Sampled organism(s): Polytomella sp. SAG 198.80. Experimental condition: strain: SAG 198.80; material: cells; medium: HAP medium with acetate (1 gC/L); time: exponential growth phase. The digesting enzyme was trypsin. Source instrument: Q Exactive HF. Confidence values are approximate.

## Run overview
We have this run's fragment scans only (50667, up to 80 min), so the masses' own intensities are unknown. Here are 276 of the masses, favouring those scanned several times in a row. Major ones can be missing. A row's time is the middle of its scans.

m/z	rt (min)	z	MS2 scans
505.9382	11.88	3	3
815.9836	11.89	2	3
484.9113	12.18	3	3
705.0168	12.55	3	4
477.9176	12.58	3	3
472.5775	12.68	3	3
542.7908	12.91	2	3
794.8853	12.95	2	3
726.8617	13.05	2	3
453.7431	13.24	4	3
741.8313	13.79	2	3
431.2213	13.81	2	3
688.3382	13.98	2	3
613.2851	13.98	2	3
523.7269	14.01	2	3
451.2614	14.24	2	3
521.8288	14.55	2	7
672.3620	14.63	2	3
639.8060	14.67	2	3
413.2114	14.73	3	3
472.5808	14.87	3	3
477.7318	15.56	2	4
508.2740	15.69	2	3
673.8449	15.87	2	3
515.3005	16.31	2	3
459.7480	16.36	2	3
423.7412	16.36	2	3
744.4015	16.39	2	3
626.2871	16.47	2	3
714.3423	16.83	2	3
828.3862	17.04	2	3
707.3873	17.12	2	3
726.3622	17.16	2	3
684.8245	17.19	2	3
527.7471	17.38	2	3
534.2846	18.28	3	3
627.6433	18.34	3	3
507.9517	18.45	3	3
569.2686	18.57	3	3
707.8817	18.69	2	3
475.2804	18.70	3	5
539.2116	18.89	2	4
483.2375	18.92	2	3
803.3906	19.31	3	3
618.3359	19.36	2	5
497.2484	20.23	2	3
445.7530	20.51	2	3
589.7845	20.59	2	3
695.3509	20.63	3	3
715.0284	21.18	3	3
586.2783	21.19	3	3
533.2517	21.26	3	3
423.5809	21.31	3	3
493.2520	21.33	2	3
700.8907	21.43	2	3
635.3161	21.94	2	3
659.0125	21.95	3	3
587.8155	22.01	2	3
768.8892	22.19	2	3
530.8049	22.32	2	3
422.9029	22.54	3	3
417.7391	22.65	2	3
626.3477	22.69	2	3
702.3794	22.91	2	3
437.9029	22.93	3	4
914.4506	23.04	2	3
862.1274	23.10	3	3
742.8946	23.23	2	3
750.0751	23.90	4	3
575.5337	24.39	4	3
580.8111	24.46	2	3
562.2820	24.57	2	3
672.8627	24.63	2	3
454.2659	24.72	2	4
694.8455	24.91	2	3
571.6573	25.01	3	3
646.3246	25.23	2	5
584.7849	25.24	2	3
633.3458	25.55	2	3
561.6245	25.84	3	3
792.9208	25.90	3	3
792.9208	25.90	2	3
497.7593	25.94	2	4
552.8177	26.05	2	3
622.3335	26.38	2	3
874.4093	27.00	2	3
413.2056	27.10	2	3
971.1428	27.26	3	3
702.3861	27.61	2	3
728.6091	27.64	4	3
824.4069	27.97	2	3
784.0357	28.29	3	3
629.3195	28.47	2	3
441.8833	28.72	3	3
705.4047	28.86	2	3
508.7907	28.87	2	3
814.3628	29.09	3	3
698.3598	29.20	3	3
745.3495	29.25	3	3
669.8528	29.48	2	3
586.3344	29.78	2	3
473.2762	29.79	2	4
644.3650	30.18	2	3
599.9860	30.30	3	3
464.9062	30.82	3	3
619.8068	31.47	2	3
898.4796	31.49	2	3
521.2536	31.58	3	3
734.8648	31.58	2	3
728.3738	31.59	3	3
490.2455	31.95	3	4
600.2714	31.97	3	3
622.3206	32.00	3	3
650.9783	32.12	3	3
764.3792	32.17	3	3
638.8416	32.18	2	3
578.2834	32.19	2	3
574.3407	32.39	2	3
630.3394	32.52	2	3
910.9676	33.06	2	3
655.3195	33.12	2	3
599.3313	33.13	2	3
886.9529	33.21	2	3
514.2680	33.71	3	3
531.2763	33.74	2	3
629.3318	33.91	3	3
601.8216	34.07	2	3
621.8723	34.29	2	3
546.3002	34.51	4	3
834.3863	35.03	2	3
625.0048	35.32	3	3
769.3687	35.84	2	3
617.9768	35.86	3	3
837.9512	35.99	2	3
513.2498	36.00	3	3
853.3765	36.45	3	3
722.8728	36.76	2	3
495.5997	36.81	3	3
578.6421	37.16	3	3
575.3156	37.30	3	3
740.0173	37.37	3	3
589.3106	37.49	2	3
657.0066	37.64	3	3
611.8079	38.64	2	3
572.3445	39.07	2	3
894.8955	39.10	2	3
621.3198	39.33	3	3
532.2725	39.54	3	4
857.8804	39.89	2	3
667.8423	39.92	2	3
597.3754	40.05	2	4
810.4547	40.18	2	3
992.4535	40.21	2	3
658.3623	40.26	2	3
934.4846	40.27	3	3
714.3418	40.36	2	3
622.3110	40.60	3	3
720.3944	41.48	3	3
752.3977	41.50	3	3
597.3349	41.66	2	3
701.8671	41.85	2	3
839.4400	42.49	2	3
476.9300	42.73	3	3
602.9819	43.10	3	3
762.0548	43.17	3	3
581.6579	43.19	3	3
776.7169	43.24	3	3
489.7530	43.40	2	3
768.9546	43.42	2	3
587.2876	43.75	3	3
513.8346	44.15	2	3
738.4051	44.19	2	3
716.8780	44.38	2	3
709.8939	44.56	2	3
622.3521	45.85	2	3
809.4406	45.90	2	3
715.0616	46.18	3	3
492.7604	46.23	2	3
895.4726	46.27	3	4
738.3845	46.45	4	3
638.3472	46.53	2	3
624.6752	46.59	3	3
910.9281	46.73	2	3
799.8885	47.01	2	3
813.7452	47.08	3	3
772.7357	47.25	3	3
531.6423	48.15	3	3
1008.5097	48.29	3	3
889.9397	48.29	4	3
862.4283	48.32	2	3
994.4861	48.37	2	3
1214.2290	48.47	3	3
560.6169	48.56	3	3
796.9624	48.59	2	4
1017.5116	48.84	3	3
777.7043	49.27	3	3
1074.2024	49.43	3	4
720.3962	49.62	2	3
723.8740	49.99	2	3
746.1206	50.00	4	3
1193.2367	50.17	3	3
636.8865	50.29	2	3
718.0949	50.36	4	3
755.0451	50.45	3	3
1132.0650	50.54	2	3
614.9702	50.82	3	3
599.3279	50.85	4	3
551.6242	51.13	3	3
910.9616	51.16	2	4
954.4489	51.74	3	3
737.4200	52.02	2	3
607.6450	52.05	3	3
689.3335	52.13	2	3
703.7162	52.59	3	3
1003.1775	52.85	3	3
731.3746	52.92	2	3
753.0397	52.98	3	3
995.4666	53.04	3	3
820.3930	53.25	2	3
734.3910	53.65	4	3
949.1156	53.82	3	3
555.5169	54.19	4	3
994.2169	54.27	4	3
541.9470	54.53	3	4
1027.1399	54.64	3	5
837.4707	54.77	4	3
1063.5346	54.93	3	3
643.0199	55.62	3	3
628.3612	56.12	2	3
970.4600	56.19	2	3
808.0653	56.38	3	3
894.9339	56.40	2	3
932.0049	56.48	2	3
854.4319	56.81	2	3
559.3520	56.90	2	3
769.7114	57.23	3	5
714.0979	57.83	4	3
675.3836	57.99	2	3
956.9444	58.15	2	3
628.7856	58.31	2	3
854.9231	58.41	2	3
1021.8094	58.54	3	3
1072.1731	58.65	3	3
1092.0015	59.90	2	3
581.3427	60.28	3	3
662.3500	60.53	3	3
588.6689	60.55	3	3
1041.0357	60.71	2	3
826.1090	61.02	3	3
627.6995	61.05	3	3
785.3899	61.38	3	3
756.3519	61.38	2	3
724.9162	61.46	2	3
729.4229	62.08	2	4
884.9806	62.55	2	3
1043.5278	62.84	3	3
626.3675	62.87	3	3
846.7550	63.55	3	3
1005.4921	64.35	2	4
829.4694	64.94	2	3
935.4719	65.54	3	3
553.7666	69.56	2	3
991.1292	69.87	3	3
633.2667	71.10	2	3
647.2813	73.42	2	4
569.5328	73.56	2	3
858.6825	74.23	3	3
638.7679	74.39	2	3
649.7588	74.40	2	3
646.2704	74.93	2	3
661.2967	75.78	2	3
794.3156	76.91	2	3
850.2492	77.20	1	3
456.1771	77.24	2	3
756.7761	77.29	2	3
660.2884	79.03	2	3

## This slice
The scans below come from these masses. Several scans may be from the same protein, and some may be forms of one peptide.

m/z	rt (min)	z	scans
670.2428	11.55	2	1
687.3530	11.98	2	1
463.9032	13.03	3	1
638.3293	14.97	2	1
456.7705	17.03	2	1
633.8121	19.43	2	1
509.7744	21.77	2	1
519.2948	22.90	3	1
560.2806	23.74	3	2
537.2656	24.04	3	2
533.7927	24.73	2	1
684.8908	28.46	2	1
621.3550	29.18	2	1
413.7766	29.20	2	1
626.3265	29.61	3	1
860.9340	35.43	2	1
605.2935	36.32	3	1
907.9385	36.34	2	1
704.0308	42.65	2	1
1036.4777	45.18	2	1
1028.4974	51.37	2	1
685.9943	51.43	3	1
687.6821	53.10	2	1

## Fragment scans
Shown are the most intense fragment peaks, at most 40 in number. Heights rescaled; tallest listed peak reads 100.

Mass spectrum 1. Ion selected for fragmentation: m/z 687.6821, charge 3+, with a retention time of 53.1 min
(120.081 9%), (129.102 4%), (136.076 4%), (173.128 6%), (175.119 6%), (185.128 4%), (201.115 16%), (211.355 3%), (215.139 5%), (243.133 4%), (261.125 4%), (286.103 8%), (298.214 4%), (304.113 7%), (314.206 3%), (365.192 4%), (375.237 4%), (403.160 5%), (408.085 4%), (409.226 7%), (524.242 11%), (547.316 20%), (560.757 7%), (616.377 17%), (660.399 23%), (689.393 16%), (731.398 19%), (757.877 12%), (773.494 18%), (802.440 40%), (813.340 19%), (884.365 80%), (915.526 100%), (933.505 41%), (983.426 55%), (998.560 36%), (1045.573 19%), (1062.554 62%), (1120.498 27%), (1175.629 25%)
Ranked matches: {"SDTILAILNHVASSDDYAR": "90%"}
Source protein: Uncharacterized protein (PPAR00522_LOCUS22521, A0A7S0YRQ0, Polytomella parva)
Ions assigned: 136.076 [imm(Y)]; 175.119 [y1]; 286.103 [b3-H2O]; 298.214 [int ILA]; 304.113 [b3]; 365.192 [int LNH]; 409.226 [y3]; 524.242 [y4]; 560.757 [y10 2+]; 757.877 [y14-NH3 2+]; 813.340 [y7]; 884.365 [y8]; 983.426 [y9]; 1120.498 [y10]
Likely interfering peptide: TVLM[Oxidation]LADQLLSR (2+), giving 314.206 [b3]; 375.237 [y3]; 616.377 [y5]; 731.398 [y6]; 802.440 [y7]; 915.526 [y8]; 1062.554 [y9]

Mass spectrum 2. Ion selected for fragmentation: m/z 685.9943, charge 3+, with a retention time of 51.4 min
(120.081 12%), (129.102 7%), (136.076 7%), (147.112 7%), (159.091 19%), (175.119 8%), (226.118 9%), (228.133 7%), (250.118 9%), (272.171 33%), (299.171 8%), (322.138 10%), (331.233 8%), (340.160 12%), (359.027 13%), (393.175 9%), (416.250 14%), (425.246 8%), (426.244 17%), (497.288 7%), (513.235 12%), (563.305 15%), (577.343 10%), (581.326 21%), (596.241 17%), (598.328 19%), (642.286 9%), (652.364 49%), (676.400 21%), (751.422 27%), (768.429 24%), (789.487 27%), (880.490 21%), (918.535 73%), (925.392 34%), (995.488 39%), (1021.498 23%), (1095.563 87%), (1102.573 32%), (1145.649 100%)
Ranked matches: {"QGLMTQSEWDEVASYALK": "90%"}
Source protein: Phosphoribosylaminoimidazole-succinocarboxamide synthase, chloroplastic (PPAR00522_LOCUS7630, A0A7S0UT39, Polytomella parva)
Ions assigned: 129.102 [y1-H2O]; 136.076 [imm(Y)]; 147.112 [y1]; 159.091 [imm(W)]; 299.171 [b3]; 322.138 [int ASY]; 331.233 [y3]; 393.175 [int ASYA]; 581.326 [y5]; 642.286 [b6-NH3]; 652.364 [y6]; 751.422 [y7]; 995.488 [y9]

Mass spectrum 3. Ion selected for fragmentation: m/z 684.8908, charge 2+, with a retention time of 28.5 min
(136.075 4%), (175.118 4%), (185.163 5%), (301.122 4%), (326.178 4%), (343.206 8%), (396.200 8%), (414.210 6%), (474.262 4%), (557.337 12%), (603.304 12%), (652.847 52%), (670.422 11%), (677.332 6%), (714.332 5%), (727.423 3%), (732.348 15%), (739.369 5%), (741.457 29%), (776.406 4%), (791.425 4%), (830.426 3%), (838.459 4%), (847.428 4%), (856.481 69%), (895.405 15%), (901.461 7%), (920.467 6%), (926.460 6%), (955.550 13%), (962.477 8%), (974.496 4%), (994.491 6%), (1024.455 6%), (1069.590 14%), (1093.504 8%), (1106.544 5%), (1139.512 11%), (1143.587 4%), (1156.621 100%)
Ranked matches: {"IVSNVDALTIPAR": "99%"}
Source protein: ribose-phosphate diphosphokinase (PPAR00522_LOCUS17042, A0A7S0YMS6, Polytomella parva)
Ions assigned: 175.118 [y1]; 185.163 [a2]; 326.178 [y3-NH3]; 343.206 [y3]; 557.337 [y5]; 670.422 [y6]; 741.457 [y7]; 856.481 [y8]; 955.550 [y9]; 1069.590 [y10]; 1156.621 [y11]

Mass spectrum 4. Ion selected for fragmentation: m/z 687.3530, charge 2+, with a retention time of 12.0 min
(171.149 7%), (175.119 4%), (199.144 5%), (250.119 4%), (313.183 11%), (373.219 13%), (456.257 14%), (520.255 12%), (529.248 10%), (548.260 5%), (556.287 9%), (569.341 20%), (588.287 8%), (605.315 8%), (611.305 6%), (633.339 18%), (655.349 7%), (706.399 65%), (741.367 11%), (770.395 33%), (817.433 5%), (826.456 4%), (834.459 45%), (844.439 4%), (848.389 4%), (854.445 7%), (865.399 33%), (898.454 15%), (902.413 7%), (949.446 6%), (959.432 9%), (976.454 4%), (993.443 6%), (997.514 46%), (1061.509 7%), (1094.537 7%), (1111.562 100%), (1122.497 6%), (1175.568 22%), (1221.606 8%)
Ranked matches: {"VVNYQHLM[Oxidation]PTR": "99%"}
Source protein: 60S ribosomal protein L27 (PPAR00522_LOCUS6452, A0A7S0YD97, Polytomella parva)
Ions assigned: 171.149 [a2]; 175.119 [y1]; 199.144 [b2]; 313.183 [b3]; 373.219 [y3]; 456.257 [y4-CH4SO]; 520.255 [y4]; 556.287 [y9-CH4SO 2+]; 569.341 [y5-CH4SO]; 588.287 [y9 2+]; 633.339 [y5]; 655.349 [precursor-CH4SO 2+]; 706.399 [y6-CH4SO]; 741.367 [b6]; 770.395 [y6]; 826.456 [a7]; 834.459 [y7-CH4SO]; 854.445 [b7]; 898.454 [y7]; 997.514 [y8-CH4SO]; 1111.562 [y9-CH4SO]; 1175.568 [y9]

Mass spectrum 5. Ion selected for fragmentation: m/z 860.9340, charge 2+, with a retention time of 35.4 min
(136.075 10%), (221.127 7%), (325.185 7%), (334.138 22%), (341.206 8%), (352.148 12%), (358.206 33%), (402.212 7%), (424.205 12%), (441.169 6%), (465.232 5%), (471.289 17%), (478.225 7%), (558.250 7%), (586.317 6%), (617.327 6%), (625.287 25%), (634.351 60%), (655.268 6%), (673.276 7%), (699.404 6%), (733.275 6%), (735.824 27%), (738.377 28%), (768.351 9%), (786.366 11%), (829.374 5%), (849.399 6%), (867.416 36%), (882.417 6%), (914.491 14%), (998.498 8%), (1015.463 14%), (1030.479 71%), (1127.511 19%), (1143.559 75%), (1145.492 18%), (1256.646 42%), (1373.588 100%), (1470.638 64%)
Ranked matches: {"TSYLLNDTNLDLPNK": "99%"}
Source protein: Phosphoribosylaminoimidazole-succinocarboxamide synthase, chloroplastic (PPAR00522_LOCUS7630, A0A7S0UT39, Polytomella parva)
Ions assigned: 136.075 [imm(Y)]; 325.185 [int LPN]; 334.138 [b3-H2O]; 352.148 [b3]; 358.206 [y3]; 465.232 [b4]; 471.289 [y4]; 586.317 [y5]; 699.404 [y6]; 914.491 [y8]; 1143.559 [y10]; 1256.646 [y11]

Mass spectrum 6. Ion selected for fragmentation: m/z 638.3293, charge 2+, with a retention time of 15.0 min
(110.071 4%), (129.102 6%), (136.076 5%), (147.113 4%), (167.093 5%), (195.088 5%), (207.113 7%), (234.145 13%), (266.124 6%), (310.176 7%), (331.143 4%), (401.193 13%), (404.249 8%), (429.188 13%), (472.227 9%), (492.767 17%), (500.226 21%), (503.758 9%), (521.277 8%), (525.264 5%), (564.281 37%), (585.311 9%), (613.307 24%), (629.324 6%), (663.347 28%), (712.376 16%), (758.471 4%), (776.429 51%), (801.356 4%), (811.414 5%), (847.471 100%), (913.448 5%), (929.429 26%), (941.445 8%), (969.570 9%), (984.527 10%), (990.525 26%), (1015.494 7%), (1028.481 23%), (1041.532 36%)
Ranked matches: {"AYGHALVC[Carbamidomethyl]GLSK": "99%"}
Source protein: 60S ribosomal protein L27 (PPAR00522_LOCUS6452, A0A7S0YD97, Polytomella parva)
Ions assigned: 110.071 [imm(H)]; 129.102 [y1-H2O]; 136.076 [imm(Y)]; 147.113 [y1]; 167.093 [int GH-CO]; 195.088 [int GH]; 207.113 [a2]; 234.145 [y2]; 266.124 [int GHA]; 331.143 [int C[Carbamidomethyl]GL]; 401.193 [a4]; 404.249 [y4]; 429.188 [b4]; 472.227 [a5]; 492.767 [y9 2+]; 500.226 [b5]; 521.277 [y10 2+]; 564.281 [y5]; 585.311 [a6]; 613.307 [b6]; 629.324 [precursor-H2O 2+]; 663.347 [y6]; 712.376 [b7]; 776.429 [y7]; 847.471 [y8]; 929.429 [b9]; 984.527 [y9]

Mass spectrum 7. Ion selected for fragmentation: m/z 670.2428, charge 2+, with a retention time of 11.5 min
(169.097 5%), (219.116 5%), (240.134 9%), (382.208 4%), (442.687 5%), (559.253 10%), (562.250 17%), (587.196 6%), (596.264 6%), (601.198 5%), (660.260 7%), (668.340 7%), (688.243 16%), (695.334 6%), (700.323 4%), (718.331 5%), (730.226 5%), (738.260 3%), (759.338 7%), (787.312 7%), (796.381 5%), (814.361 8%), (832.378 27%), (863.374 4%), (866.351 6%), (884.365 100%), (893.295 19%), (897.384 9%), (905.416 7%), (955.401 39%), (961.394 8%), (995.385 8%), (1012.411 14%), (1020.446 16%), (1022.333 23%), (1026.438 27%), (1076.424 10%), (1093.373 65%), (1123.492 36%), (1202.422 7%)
Ranked matches: unknown

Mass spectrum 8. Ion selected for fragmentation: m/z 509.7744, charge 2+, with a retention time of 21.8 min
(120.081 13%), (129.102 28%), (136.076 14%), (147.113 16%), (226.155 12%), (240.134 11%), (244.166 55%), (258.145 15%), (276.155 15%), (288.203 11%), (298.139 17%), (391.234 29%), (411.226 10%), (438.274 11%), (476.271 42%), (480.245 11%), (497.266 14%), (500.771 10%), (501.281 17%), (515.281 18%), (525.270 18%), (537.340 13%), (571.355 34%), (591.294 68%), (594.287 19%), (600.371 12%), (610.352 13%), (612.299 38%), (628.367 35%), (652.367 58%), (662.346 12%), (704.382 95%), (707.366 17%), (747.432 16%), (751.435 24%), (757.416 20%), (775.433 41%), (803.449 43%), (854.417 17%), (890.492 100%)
Ranked matches: {"QSVLDSIEK": "99%"}
Source protein: Phosphoribosylaminoimidazole-succinocarboxamide synthase, chloroplastic (PPAR00522_LOCUS7630, A0A7S0UT39, Polytomella parva)
Ions assigned: 129.102 [y1-H2O]; 147.113 [y1]; 258.145 [y2-H2O]; 276.155 [y2]; 298.139 [b3-NH3]; 411.226 [b4-NH3]; 476.271 [y4]; 500.771 [precursor-H2O 2+]; 525.270 [b5-H2O]; 591.294 [y5]; 612.299 [b6-H2O]; 704.382 [y6]; 803.449 [y7]; 854.417 [b8-H2O]
Likely interfering peptide: KGELSIFPK (2+), giving 244.166 [y2]; 391.234 [y3]; 515.281 [b5]; 628.367 [b6]; 775.433 [b7]; 890.492 [y8]

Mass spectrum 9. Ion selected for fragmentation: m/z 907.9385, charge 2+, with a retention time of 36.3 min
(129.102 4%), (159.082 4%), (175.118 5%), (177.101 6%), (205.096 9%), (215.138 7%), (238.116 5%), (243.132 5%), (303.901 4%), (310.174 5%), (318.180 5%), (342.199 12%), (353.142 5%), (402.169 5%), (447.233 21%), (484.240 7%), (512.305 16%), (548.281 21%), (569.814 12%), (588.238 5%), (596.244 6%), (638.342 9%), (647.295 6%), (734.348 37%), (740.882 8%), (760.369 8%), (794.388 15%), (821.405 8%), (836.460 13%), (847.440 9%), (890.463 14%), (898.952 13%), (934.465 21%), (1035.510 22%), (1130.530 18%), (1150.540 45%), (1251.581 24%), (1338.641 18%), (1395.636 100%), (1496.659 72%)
Ranked matches: {"GFLTGSTDTSLWTHYK selected as M+1": "99%"}
Source protein: Phosphoribosylaminoimidazole-succinocarboxamide synthase, chloroplastic (PPAR00522_LOCUS7630, A0A7S0UT39, Polytomella parva)
Ions assigned: 129.102 [y1-H2O]; 177.101 [a2]; 205.096 [b2]; 215.138 [int LT]; 310.174 [y2]; 318.180 [b3]; 447.233 [y3]; 548.281 [y4]; 734.348 [y5]; 847.440 [y6]; 934.465 [y7]; 1035.510 [y8]; 1150.540 [y9]; 1251.581 [y10]; 1338.641 [y11]; 1395.636 [y12]

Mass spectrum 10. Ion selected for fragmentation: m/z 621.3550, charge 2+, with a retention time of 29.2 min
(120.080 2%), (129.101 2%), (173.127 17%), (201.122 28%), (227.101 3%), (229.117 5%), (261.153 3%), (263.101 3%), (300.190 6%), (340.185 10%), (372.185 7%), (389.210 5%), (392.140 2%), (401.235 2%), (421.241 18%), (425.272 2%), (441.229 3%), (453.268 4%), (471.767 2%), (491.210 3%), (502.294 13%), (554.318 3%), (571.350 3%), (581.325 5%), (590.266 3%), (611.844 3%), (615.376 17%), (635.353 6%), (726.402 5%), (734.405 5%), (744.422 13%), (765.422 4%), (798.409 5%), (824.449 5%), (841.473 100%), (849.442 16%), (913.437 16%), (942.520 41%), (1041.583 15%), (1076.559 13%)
Ranked matches: {"SLVTPELLQNK": "99%"}
Source protein: 60S ribosomal protein L27 (PPAR00522_LOCUS6452, A0A7S0YD97, Polytomella parva)
Ions assigned: 129.101 [y1-H2O]; 173.127 [a2]; 201.122 [b2]; 227.101 [int PE]; 261.153 [y2]; 300.190 [b3]; 340.185 [int PEL]; 372.185 [y3-NH3]; 389.210 [y3]; 401.235 [b4]; 421.241 [y7 2+]; 441.229 [int TPEL]; 453.268 [int PELL]; 471.767 [y8 2+]; 502.294 [y4]; 581.325 [int PELLQ]; 615.376 [y5]; 726.402 [y6-H2O]; 744.422 [y6]; 824.449 [y7-NH3]; 841.473 [y7]; 942.520 [y8]; 1041.583 [y9]

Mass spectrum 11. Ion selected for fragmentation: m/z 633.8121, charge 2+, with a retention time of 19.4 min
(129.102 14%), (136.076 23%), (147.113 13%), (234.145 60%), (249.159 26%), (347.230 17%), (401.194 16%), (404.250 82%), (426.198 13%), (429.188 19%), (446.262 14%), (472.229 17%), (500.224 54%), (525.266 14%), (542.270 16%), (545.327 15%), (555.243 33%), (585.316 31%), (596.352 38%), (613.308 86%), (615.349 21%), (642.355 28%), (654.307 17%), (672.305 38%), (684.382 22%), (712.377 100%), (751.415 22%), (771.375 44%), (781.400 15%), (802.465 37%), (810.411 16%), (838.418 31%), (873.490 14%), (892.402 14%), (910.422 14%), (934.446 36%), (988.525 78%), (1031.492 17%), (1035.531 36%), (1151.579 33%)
Relative to scan 6, the neutral mass is about 9.03 Da lighter. Shared peaks include scan 6's b4, b5, b6, b7, y1, y2 and y4. Moved by the same mass: scan 6's y5 to 555.243, y6 to 654.307.
Ranked matches: {"AYGHALVC[Trioxidation]GLSK": "90%"}
Source protein: 60S ribosomal protein L27 (PPAR00522_LOCUS6452, A0A7S0YD97, Polytomella parva)
Ions assigned: 129.102 [y1-H2O]; 136.076 [imm(Y)]; 147.113 [y1]; 234.145 [y2]; 347.230 [y3]; 401.194 [a4]; 404.250 [y4]; 429.188 [b4]; 472.229 [a5]; 500.224 [b5]; 555.243 [y5]; 585.316 [a6]; 613.308 [b6]; 654.307 [y6]; 684.382 [a7]; 712.377 [b7]

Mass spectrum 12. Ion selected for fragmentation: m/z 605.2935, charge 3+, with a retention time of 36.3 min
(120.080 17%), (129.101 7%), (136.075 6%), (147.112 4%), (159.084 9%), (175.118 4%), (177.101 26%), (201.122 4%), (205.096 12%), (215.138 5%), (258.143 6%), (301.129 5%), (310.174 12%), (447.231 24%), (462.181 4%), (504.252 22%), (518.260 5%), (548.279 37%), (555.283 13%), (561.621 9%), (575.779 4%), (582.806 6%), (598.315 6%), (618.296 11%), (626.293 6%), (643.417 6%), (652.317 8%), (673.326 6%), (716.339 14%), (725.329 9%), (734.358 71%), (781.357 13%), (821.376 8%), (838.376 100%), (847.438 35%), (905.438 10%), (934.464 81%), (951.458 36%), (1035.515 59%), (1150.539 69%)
Ranked matches: {"GFLTGSTDTSLWTHYK": "99%"}
Source protein: Phosphoribosylaminoimidazole-succinocarboxamide synthase, chloroplastic (PPAR00522_LOCUS7630, A0A7S0UT39, Polytomella parva)
Ions assigned: 120.080 [imm(F)]; 129.101 [y1-H2O]; 136.075 [imm(Y)]; 147.112 [y1]; 177.101 [a2]; 201.122 [int SL]; 205.096 [b2]; 215.138 [int LT]; 301.129 [int HY]; 310.174 [y2]; 447.231 [y3]; 518.260 [y8 2+]; 548.279 [y4]; 575.779 [y9 2+]; 626.293 [y10 2+]; 716.339 [y5-H2O]; 734.358 [y5]; 847.438 [y6]; 934.464 [y7]; 1035.515 [y8]; 1150.539 [y9]

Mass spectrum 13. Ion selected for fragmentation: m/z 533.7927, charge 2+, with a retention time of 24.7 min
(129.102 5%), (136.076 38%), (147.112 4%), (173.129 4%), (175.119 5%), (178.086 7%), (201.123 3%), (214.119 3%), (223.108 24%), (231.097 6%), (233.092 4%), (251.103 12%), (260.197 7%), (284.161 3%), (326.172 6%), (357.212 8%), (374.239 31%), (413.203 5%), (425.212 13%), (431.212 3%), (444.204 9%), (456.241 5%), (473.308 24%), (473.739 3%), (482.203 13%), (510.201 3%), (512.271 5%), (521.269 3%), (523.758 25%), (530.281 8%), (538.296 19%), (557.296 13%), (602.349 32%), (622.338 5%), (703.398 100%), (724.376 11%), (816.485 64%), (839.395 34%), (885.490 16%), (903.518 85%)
Ranked matches: {"YSLTEVNLK": "99%"}
Source protein: 60S ribosomal protein L27 (PPAR00522_LOCUS6452, A0A7S0YD97, Polytomella parva)
Ions assigned: 129.102 [y1-H2O]; 136.076 [imm(Y)]; 147.112 [y1]; 173.129 [int SL-CO]; 201.123 [int SL]; 214.119 [int VN]; 223.108 [a2]; 231.097 [int TE]; 233.092 [b2-H2O]; 251.103 [b2]; 260.197 [y2]; 357.212 [y3-NH3]; 374.239 [y3]; 431.212 [int SLTE]; 456.241 [int EVNL]; 473.308 [y4]; 602.349 [y5]; 703.398 [y6]; 816.485 [y7]; 903.518 [y8]

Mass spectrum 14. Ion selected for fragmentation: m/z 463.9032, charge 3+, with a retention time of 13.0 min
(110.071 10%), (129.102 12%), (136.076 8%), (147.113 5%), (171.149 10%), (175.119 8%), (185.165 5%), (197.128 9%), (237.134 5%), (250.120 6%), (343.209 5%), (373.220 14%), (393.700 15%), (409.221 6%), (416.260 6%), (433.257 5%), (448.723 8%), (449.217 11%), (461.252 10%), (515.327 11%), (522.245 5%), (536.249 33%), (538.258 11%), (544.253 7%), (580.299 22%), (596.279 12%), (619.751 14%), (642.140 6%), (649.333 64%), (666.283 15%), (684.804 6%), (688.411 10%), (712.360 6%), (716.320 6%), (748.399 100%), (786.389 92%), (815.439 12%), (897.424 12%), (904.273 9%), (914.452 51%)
Relative to scan 4, the neutral mass is about 16.00 Da heavier. Shared peaks include that scan's y1 and y3. Moved by the same mass, divided by the ion's charge: scan 4's y4 to 536.249, y5 to 649.333, y6 to 786.389, y7 to 914.452, y9 2+ to 596.279.
Ranked matches: {"VVNYQHLM[Dioxidation]PTR": "90%"}
Source protein: 60S ribosomal protein L27 (PPAR00522_LOCUS6452, A0A7S0YD97, Polytomella parva)
Ions assigned: 110.071 [imm(H)]; 136.076 [imm(Y)]; 171.149 [a2]; 175.119 [y1]; 373.220 [y3]; 393.700 [y6 2+]; 448.723 [y7-H2O 2+]; 449.217 [y7-NH3 2+]; 536.249 [y4]; 596.279 [y9 2+]; 649.333 [y5]; 786.389 [y6]; 897.424 [y7-NH3]; 914.452 [y7]

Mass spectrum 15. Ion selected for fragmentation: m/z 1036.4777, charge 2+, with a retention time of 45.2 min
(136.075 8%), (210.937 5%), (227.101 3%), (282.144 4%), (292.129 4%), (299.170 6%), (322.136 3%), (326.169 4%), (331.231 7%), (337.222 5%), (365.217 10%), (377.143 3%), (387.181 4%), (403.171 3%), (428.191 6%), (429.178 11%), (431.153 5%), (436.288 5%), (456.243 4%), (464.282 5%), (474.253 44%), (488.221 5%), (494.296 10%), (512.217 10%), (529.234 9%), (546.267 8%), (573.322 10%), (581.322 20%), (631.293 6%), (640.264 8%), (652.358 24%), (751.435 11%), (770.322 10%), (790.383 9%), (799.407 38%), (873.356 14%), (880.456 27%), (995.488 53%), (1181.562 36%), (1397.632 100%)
Compared with scan 2, the neutral mass is about 15.98 Da heavier. Shared peaks include that scan's b3, y3, y5, y6, y7 and y9.
Ranked matches: {"QGLM[Oxidation]TQSEWDEVASYALK": "99%"}
Source protein: Phosphoribosylaminoimidazole-succinocarboxamide synthase, chloroplastic (PPAR00522_LOCUS7630, A0A7S0UT39, Polytomella parva)
Ions assigned: 136.075 [imm(Y)]; 282.144 [b3-NH3]; 299.170 [b3]; 322.136 [int ASY]; 331.231 [y3]; 377.143 [int M[Oxidation]TQ]; 387.181 [int EVAS]; 428.191 [b4-H2O]; 429.178 [b4-NH3]; 431.153 [int EWD]; 494.296 [y4]; 529.234 [b5-H2O]; 581.322 [y5]; 652.358 [y6]; 751.435 [y7]; 873.356 [b8-H2O]; 880.456 [y8]; 995.488 [y9]; 1181.562 [y10]; 1397.632 [y12]

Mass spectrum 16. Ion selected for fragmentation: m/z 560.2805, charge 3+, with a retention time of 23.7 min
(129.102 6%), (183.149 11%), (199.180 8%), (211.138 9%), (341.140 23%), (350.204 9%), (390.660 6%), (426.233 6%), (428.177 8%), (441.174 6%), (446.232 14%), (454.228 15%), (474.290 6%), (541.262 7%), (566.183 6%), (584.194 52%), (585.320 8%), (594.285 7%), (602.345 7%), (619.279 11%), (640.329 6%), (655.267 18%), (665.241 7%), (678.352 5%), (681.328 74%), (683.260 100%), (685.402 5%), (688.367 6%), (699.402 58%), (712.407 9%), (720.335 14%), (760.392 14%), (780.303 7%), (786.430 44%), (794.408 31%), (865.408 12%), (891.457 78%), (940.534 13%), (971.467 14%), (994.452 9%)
Ranked matches: {"SEDHDVPISPQDIVK": "99%"}
Source protein: Phosphoribosylaminoimidazole-succinocarboxamide synthase, chloroplastic (PPAR00522_LOCUS7630, A0A7S0UT39, Polytomella parva)
Ions assigned: 129.102 [y1-H2O]; 350.204 [y6 2+]; 390.660 [b7 2+]; 426.233 [int ISPQ]; 428.177 [int SPQD]; 454.228 [int PQDI]; 474.290 [y4]; 566.183 [b5-H2O]; 584.194 [b5]; 585.320 [y5-NH3]; 602.345 [y5]; 655.267 [a6]; 665.241 [b6-H2O]; 683.260 [b6]; 699.402 [y6]; 780.303 [b7]; 786.430 [y7]

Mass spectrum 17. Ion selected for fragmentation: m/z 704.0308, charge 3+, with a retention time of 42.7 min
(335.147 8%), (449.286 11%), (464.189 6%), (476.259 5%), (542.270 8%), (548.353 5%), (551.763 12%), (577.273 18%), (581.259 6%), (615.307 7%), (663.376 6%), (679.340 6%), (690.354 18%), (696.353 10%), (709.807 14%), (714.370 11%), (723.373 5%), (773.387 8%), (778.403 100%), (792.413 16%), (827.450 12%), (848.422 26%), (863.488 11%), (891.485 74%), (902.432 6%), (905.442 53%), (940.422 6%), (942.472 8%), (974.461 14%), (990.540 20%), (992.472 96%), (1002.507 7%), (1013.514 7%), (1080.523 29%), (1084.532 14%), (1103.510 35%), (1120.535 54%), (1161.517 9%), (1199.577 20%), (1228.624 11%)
Ranked matches: {"HVVIVDDLVQSGGTLIEC[Carbamidomethyl]R": "99%"}
Source protein: ribose-phosphate diphosphokinase (PPAR00522_LOCUS17042, A0A7S0YMS6, Polytomella parva)
Ions assigned: 335.147 [y2]; 449.286 [b4]; 464.189 [y3]; 548.353 [b5]; 551.763 [y10-H2O 2+]; 577.273 [y4]; 663.376 [b6]; 690.354 [y5]; 773.387 [y6-H2O]; 778.403 [b7]; 848.422 [y7]; 863.488 [a8]; 891.485 [b8]; 905.442 [y8]; 974.461 [y9-H2O]; 992.472 [y9]; 1103.510 [y10-NH3]; 1120.535 [y10]

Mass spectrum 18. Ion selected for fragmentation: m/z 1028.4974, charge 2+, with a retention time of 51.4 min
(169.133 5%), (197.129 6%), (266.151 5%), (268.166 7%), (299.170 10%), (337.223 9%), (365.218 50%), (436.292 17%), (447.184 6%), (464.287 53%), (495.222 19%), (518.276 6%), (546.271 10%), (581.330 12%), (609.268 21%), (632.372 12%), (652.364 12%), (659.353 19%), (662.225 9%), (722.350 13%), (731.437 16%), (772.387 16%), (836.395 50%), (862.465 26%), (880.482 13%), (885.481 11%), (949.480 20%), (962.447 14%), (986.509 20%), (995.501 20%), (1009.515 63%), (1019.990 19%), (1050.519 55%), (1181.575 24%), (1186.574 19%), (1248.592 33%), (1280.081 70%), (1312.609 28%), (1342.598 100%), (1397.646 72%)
The same neutral mass as scan 2, at another charge and at about the same time. Shared peaks include that scan's b3, y5, y6 and y9.
Ranked matches: {"QGLMTQSEWDEVASYALK": "90%"}
Source protein: Phosphoribosylaminoimidazole-succinocarboxamide synthase, chloroplastic (PPAR00522_LOCUS7630, A0A7S0UT39, Polytomella parva)
Ions assigned: 299.170 [b3]; 581.330 [y5]; 652.364 [y6]; 862.465 [y8-H2O]; 880.482 [y8]; 995.501 [y9]; 1019.990 [precursor-NH3 2+]; 1181.575 [y10]; 1397.646 [y12]

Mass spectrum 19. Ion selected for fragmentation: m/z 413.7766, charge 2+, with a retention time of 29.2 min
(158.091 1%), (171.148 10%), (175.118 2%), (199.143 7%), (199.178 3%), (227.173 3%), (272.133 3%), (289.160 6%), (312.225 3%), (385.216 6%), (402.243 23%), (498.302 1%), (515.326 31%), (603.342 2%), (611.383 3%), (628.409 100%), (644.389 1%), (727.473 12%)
Ranked matches: {"VVLLLGGR": "99%"}
Source protein: 60S ribosomal protein L27 (PPAR00522_LOCUS6452, A0A7S0YD97, Polytomella parva)
Ions assigned: 158.091 [y1-NH3]; 171.148 [a2]; 175.118 [y1]; 199.143 [b2]; 199.178 [int LL-CO]; 227.173 [int LL]; 272.133 [y3-NH3]; 289.160 [y3]; 312.225 [b3]; 385.216 [y4-NH3]; 402.243 [y4]; 498.302 [y5-NH3]; 515.326 [y5]; 611.383 [y6-NH3]; 628.409 [y6]; 727.473 [y7]

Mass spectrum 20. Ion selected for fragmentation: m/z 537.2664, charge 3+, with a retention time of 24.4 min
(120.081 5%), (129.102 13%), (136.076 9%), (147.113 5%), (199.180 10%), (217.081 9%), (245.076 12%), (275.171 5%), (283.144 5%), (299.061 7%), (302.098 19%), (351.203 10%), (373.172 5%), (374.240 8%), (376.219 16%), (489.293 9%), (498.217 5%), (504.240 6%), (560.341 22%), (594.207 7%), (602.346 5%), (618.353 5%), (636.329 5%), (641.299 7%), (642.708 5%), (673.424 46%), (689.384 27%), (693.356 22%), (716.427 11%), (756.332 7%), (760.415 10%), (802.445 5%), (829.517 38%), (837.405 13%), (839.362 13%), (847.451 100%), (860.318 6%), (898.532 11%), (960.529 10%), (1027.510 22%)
Ranked matches: {"FKPDLGDGSGVADGFK": "90%"}
Source protein: ribose-phosphate diphosphokinase (PPAR00522_LOCUS17042, A0A7S0YMS6, Polytomella parva)
Ions assigned: 120.081 [imm(F)]; 129.102 [y1-H2O]; 147.113 [y1]; 351.203 [y3]; 636.329 [y6]; 693.356 [y7]; 837.405 [y9]
Likely interfering peptide: DEGVLAITAGK (2+), giving 245.076 [b2]; 275.171 [y3]; 302.098 [b3]; 376.219 [y4]; 560.341 [y6]; 673.424 [y7]; 829.517 [y9]

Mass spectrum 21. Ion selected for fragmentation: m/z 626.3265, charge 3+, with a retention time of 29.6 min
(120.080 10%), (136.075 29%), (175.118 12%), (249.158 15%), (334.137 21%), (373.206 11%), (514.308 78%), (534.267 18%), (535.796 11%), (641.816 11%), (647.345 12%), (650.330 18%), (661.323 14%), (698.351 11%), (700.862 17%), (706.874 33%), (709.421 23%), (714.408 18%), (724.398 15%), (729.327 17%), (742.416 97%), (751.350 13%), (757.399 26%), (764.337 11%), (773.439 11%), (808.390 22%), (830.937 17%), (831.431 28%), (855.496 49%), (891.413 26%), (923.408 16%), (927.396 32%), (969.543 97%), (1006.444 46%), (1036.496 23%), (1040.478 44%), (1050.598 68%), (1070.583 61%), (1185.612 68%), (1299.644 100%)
Compared with scan 5, this peptide measures about 156.10 Da heavier. Shifted by that mass: that scan's y3 to 514.308 (y4 here), y5 to 742.416 (y6 here), y6 to 855.496 (y7 here), y8 to 1070.583 (y9 here), y10 to 1299.644 (y11 here).
Ranked matches: {"TSYLLNDTNLDLPNKR": "99%"}
Source protein: Phosphoribosylaminoimidazole-succinocarboxamide synthase, chloroplastic (PPAR00522_LOCUS7630, A0A7S0UT39, Polytomella parva)
Ions assigned: 136.075 [imm(Y)]; 175.118 [y1]; 334.137 [b3-H2O]; 514.308 [y4]; 535.796 [y9 2+]; 641.816 [y11-NH3 2+]; 650.330 [y11 2+]; 698.351 [y12-NH3 2+]; 706.874 [y12 2+]; 724.398 [y6-H2O]; 742.416 [y6]; 855.496 [y7]; 969.543 [y8]; 1070.583 [y9]; 1185.612 [y10]; 1299.644 [y11]

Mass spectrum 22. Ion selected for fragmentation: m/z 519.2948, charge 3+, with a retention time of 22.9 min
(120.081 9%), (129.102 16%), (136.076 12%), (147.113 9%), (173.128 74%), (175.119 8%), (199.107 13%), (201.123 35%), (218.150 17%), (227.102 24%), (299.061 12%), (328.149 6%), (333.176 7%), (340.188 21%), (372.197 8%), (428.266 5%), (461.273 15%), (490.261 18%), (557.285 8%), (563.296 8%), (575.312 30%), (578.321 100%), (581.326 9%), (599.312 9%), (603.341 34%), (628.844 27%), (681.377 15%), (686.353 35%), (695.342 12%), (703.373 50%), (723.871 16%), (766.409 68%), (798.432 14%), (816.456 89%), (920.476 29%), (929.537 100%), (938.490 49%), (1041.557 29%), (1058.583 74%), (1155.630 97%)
Compared with scan 10, the neutral mass is about 314.17 Da heavier. Shared peaks include that scan's b2. Shifted by that mass: that scan's y2 to 575.312 (y5 here), y3 to 703.373 (y6 here), y4 to 816.456 (y7 here), y5 to 929.537 (y8 here), y6 to 1058.583 (y9 here).
Ranked matches: {"SLVTPELLQNKDAK": "99%"}
Source protein: 60S ribosomal protein L27 (PPAR00522_LOCUS6452, A0A7S0YD97, Polytomella parva)
Ions assigned: 129.102 [y1-H2O]; 147.113 [y1]; 173.128 [a2]; 199.107 [int TP]; 201.123 [b2]; 218.150 [y2]; 227.102 [int PE]; 328.149 [int TPE]; 333.176 [y3]; 340.188 [int PEL]; 461.273 [y4]; 575.312 [y5]; 578.321 [y10 2+]; 581.326 [int PELLQ]; 603.341 [b11-H2O 2+]; 628.844 [y11 2+]; 703.373 [y6]; 816.456 [y7]; 929.537 [y8]; 1041.557 [y9-NH3]; 1058.583 [y9]; 1155.630 [y10]

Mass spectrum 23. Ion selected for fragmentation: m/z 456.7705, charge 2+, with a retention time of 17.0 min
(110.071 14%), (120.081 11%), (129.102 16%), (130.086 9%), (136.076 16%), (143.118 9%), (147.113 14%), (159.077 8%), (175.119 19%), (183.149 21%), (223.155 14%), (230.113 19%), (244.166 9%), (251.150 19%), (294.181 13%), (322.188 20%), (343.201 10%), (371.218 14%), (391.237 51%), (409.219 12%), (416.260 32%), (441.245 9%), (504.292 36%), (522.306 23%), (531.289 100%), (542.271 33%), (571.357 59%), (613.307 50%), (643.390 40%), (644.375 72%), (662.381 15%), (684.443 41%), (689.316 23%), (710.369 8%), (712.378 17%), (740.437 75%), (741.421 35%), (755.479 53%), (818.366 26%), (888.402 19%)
Ranked matches: {"HLASIPFK": "99%"}
Source protein: Phosphoribosylaminoimidazole-succinocarboxamide synthase, chloroplastic (PPAR00522_LOCUS7630, A0A7S0UT39, Polytomella parva)
Ions assigned: 110.071 [imm(H)]; 120.081 [imm(F)]; 129.102 [y1-H2O]; 130.086 [y1-NH3]; 147.113 [y1]; 223.155 [a2]; 251.150 [b2]; 294.181 [y2]; 322.188 [b3]; 391.237 [y3]; 409.219 [b4]; 504.292 [b5-H2O]; 522.306 [b5]; 644.375 [y6-H2O]; 662.381 [y6]

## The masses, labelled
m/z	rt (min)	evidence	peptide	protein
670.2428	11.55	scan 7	not assigned	-
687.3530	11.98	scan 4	VVNYQHLM[Oxidation]PTR	60S ribosomal protein L27 (A0A7S0YD97)
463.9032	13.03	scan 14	VVNYQHLM[Dioxidation]PTR	60S ribosomal protein L27 (A0A7S0YD97)
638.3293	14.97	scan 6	AYGHALVC[Carbamidomethyl]GLSK	60S ribosomal protein L27 (A0A7S0YD97)
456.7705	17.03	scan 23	HLASIPFK	Phosphoribosylaminoimidazole-succinocarboxamide synthase, chloroplastic (A0A7S0UT39)
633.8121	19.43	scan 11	AYGHALVC[Trioxidation]GLSK	60S ribosomal protein L27 (A0A7S0YD97)
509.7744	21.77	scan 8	QSVLDSIEK	Phosphoribosylaminoimidazole-succinocarboxamide synthase, chloroplastic (A0A7S0UT39)
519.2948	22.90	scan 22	SLVTPELLQNKDAK	60S ribosomal protein L27 (A0A7S0YD97)
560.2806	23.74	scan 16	SEDHDVPISPQDIVK	Phosphoribosylaminoimidazole-succinocarboxamide synthase, chloroplastic (A0A7S0UT39)
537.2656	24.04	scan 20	FKPDLGDGSGVADGFK	ribose-phosphate diphosphokinase (A0A7S0YMS6)
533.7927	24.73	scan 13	YSLTEVNLK	60S ribosomal protein L27 (A0A7S0YD97)
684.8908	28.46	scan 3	IVSNVDALTIPAR	ribose-phosphate diphosphokinase (A0A7S0YMS6)
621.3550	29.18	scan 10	SLVTPELLQNK	60S ribosomal protein L27 (A0A7S0YD97)
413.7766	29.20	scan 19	VVLLLGGR	60S ribosomal protein L27 (A0A7S0YD97)
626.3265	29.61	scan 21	TSYLLNDTNLDLPNKR	Phosphoribosylaminoimidazole-succinocarboxamide synthase, chloroplastic (A0A7S0UT39)
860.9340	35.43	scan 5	TSYLLNDTNLDLPNK	Phosphoribosylaminoimidazole-succinocarboxamide synthase, chloroplastic (A0A7S0UT39)
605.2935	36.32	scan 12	GFLTGSTDTSLWTHYK	Phosphoribosylaminoimidazole-succinocarboxamide synthase, chloroplastic (A0A7S0UT39)
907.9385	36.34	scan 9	GFLTGSTDTSLWTHYK selected as M+1	Phosphoribosylaminoimidazole-succinocarboxamide synthase, chloroplastic (A0A7S0UT39)
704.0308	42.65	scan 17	HVVIVDDLVQSGGTLIEC[Carbamidomethyl]R	ribose-phosphate diphosphokinase (A0A7S0YMS6)
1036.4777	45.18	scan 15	QGLM[Oxidation]TQSEWDEVASYALK	Phosphoribosylaminoimidazole-succinocarboxamide synthase, chloroplastic (A0A7S0UT39)
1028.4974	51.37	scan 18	QGLMTQSEWDEVASYALK	Phosphoribosylaminoimidazole-succinocarboxamide synthase, chloroplastic (A0A7S0UT39)
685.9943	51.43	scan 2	QGLMTQSEWDEVASYALK	Phosphoribosylaminoimidazole-succinocarboxamide synthase, chloroplastic (A0A7S0UT39)
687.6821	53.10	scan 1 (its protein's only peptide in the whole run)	SDTILAILNHVASSDDYAR	Uncharacterized protein (A0A7S0YRQ0) (rests on one peptide)

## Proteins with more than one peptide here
- Scans 2, 5, 8, 9, 12, 15, 16, 18, 21 and 23: 7 peptides of Phosphoribosylaminoimidazole-succinocarboxamide synthase, chloroplastic (PPAR00522_LOCUS7630, A0A7S0UT39, Polytomella parva). These scans cover residues 45-53, 56-71, 99-106, 154-169 and 201-233 of its 372 residues.
- Scans 3, 17 and 20: 3 peptides of ribose-phosphate diphosphokinase (PPAR00522_LOCUS17042, A0A7S0YMS6, Polytomella parva). These scans cover residues 22-34, 257-275 and 303-318 of its 354 residues.
- Scans 4, 6, 10, 11, 13, 14, 19 and 22: 6 peptides of 60S ribosomal protein L27 (PPAR00522_LOCUS6452, A0A7S0YD97, Polytomella parva). These scans cover residues 9-16, 36-47 and 73-106 of its 135 residues.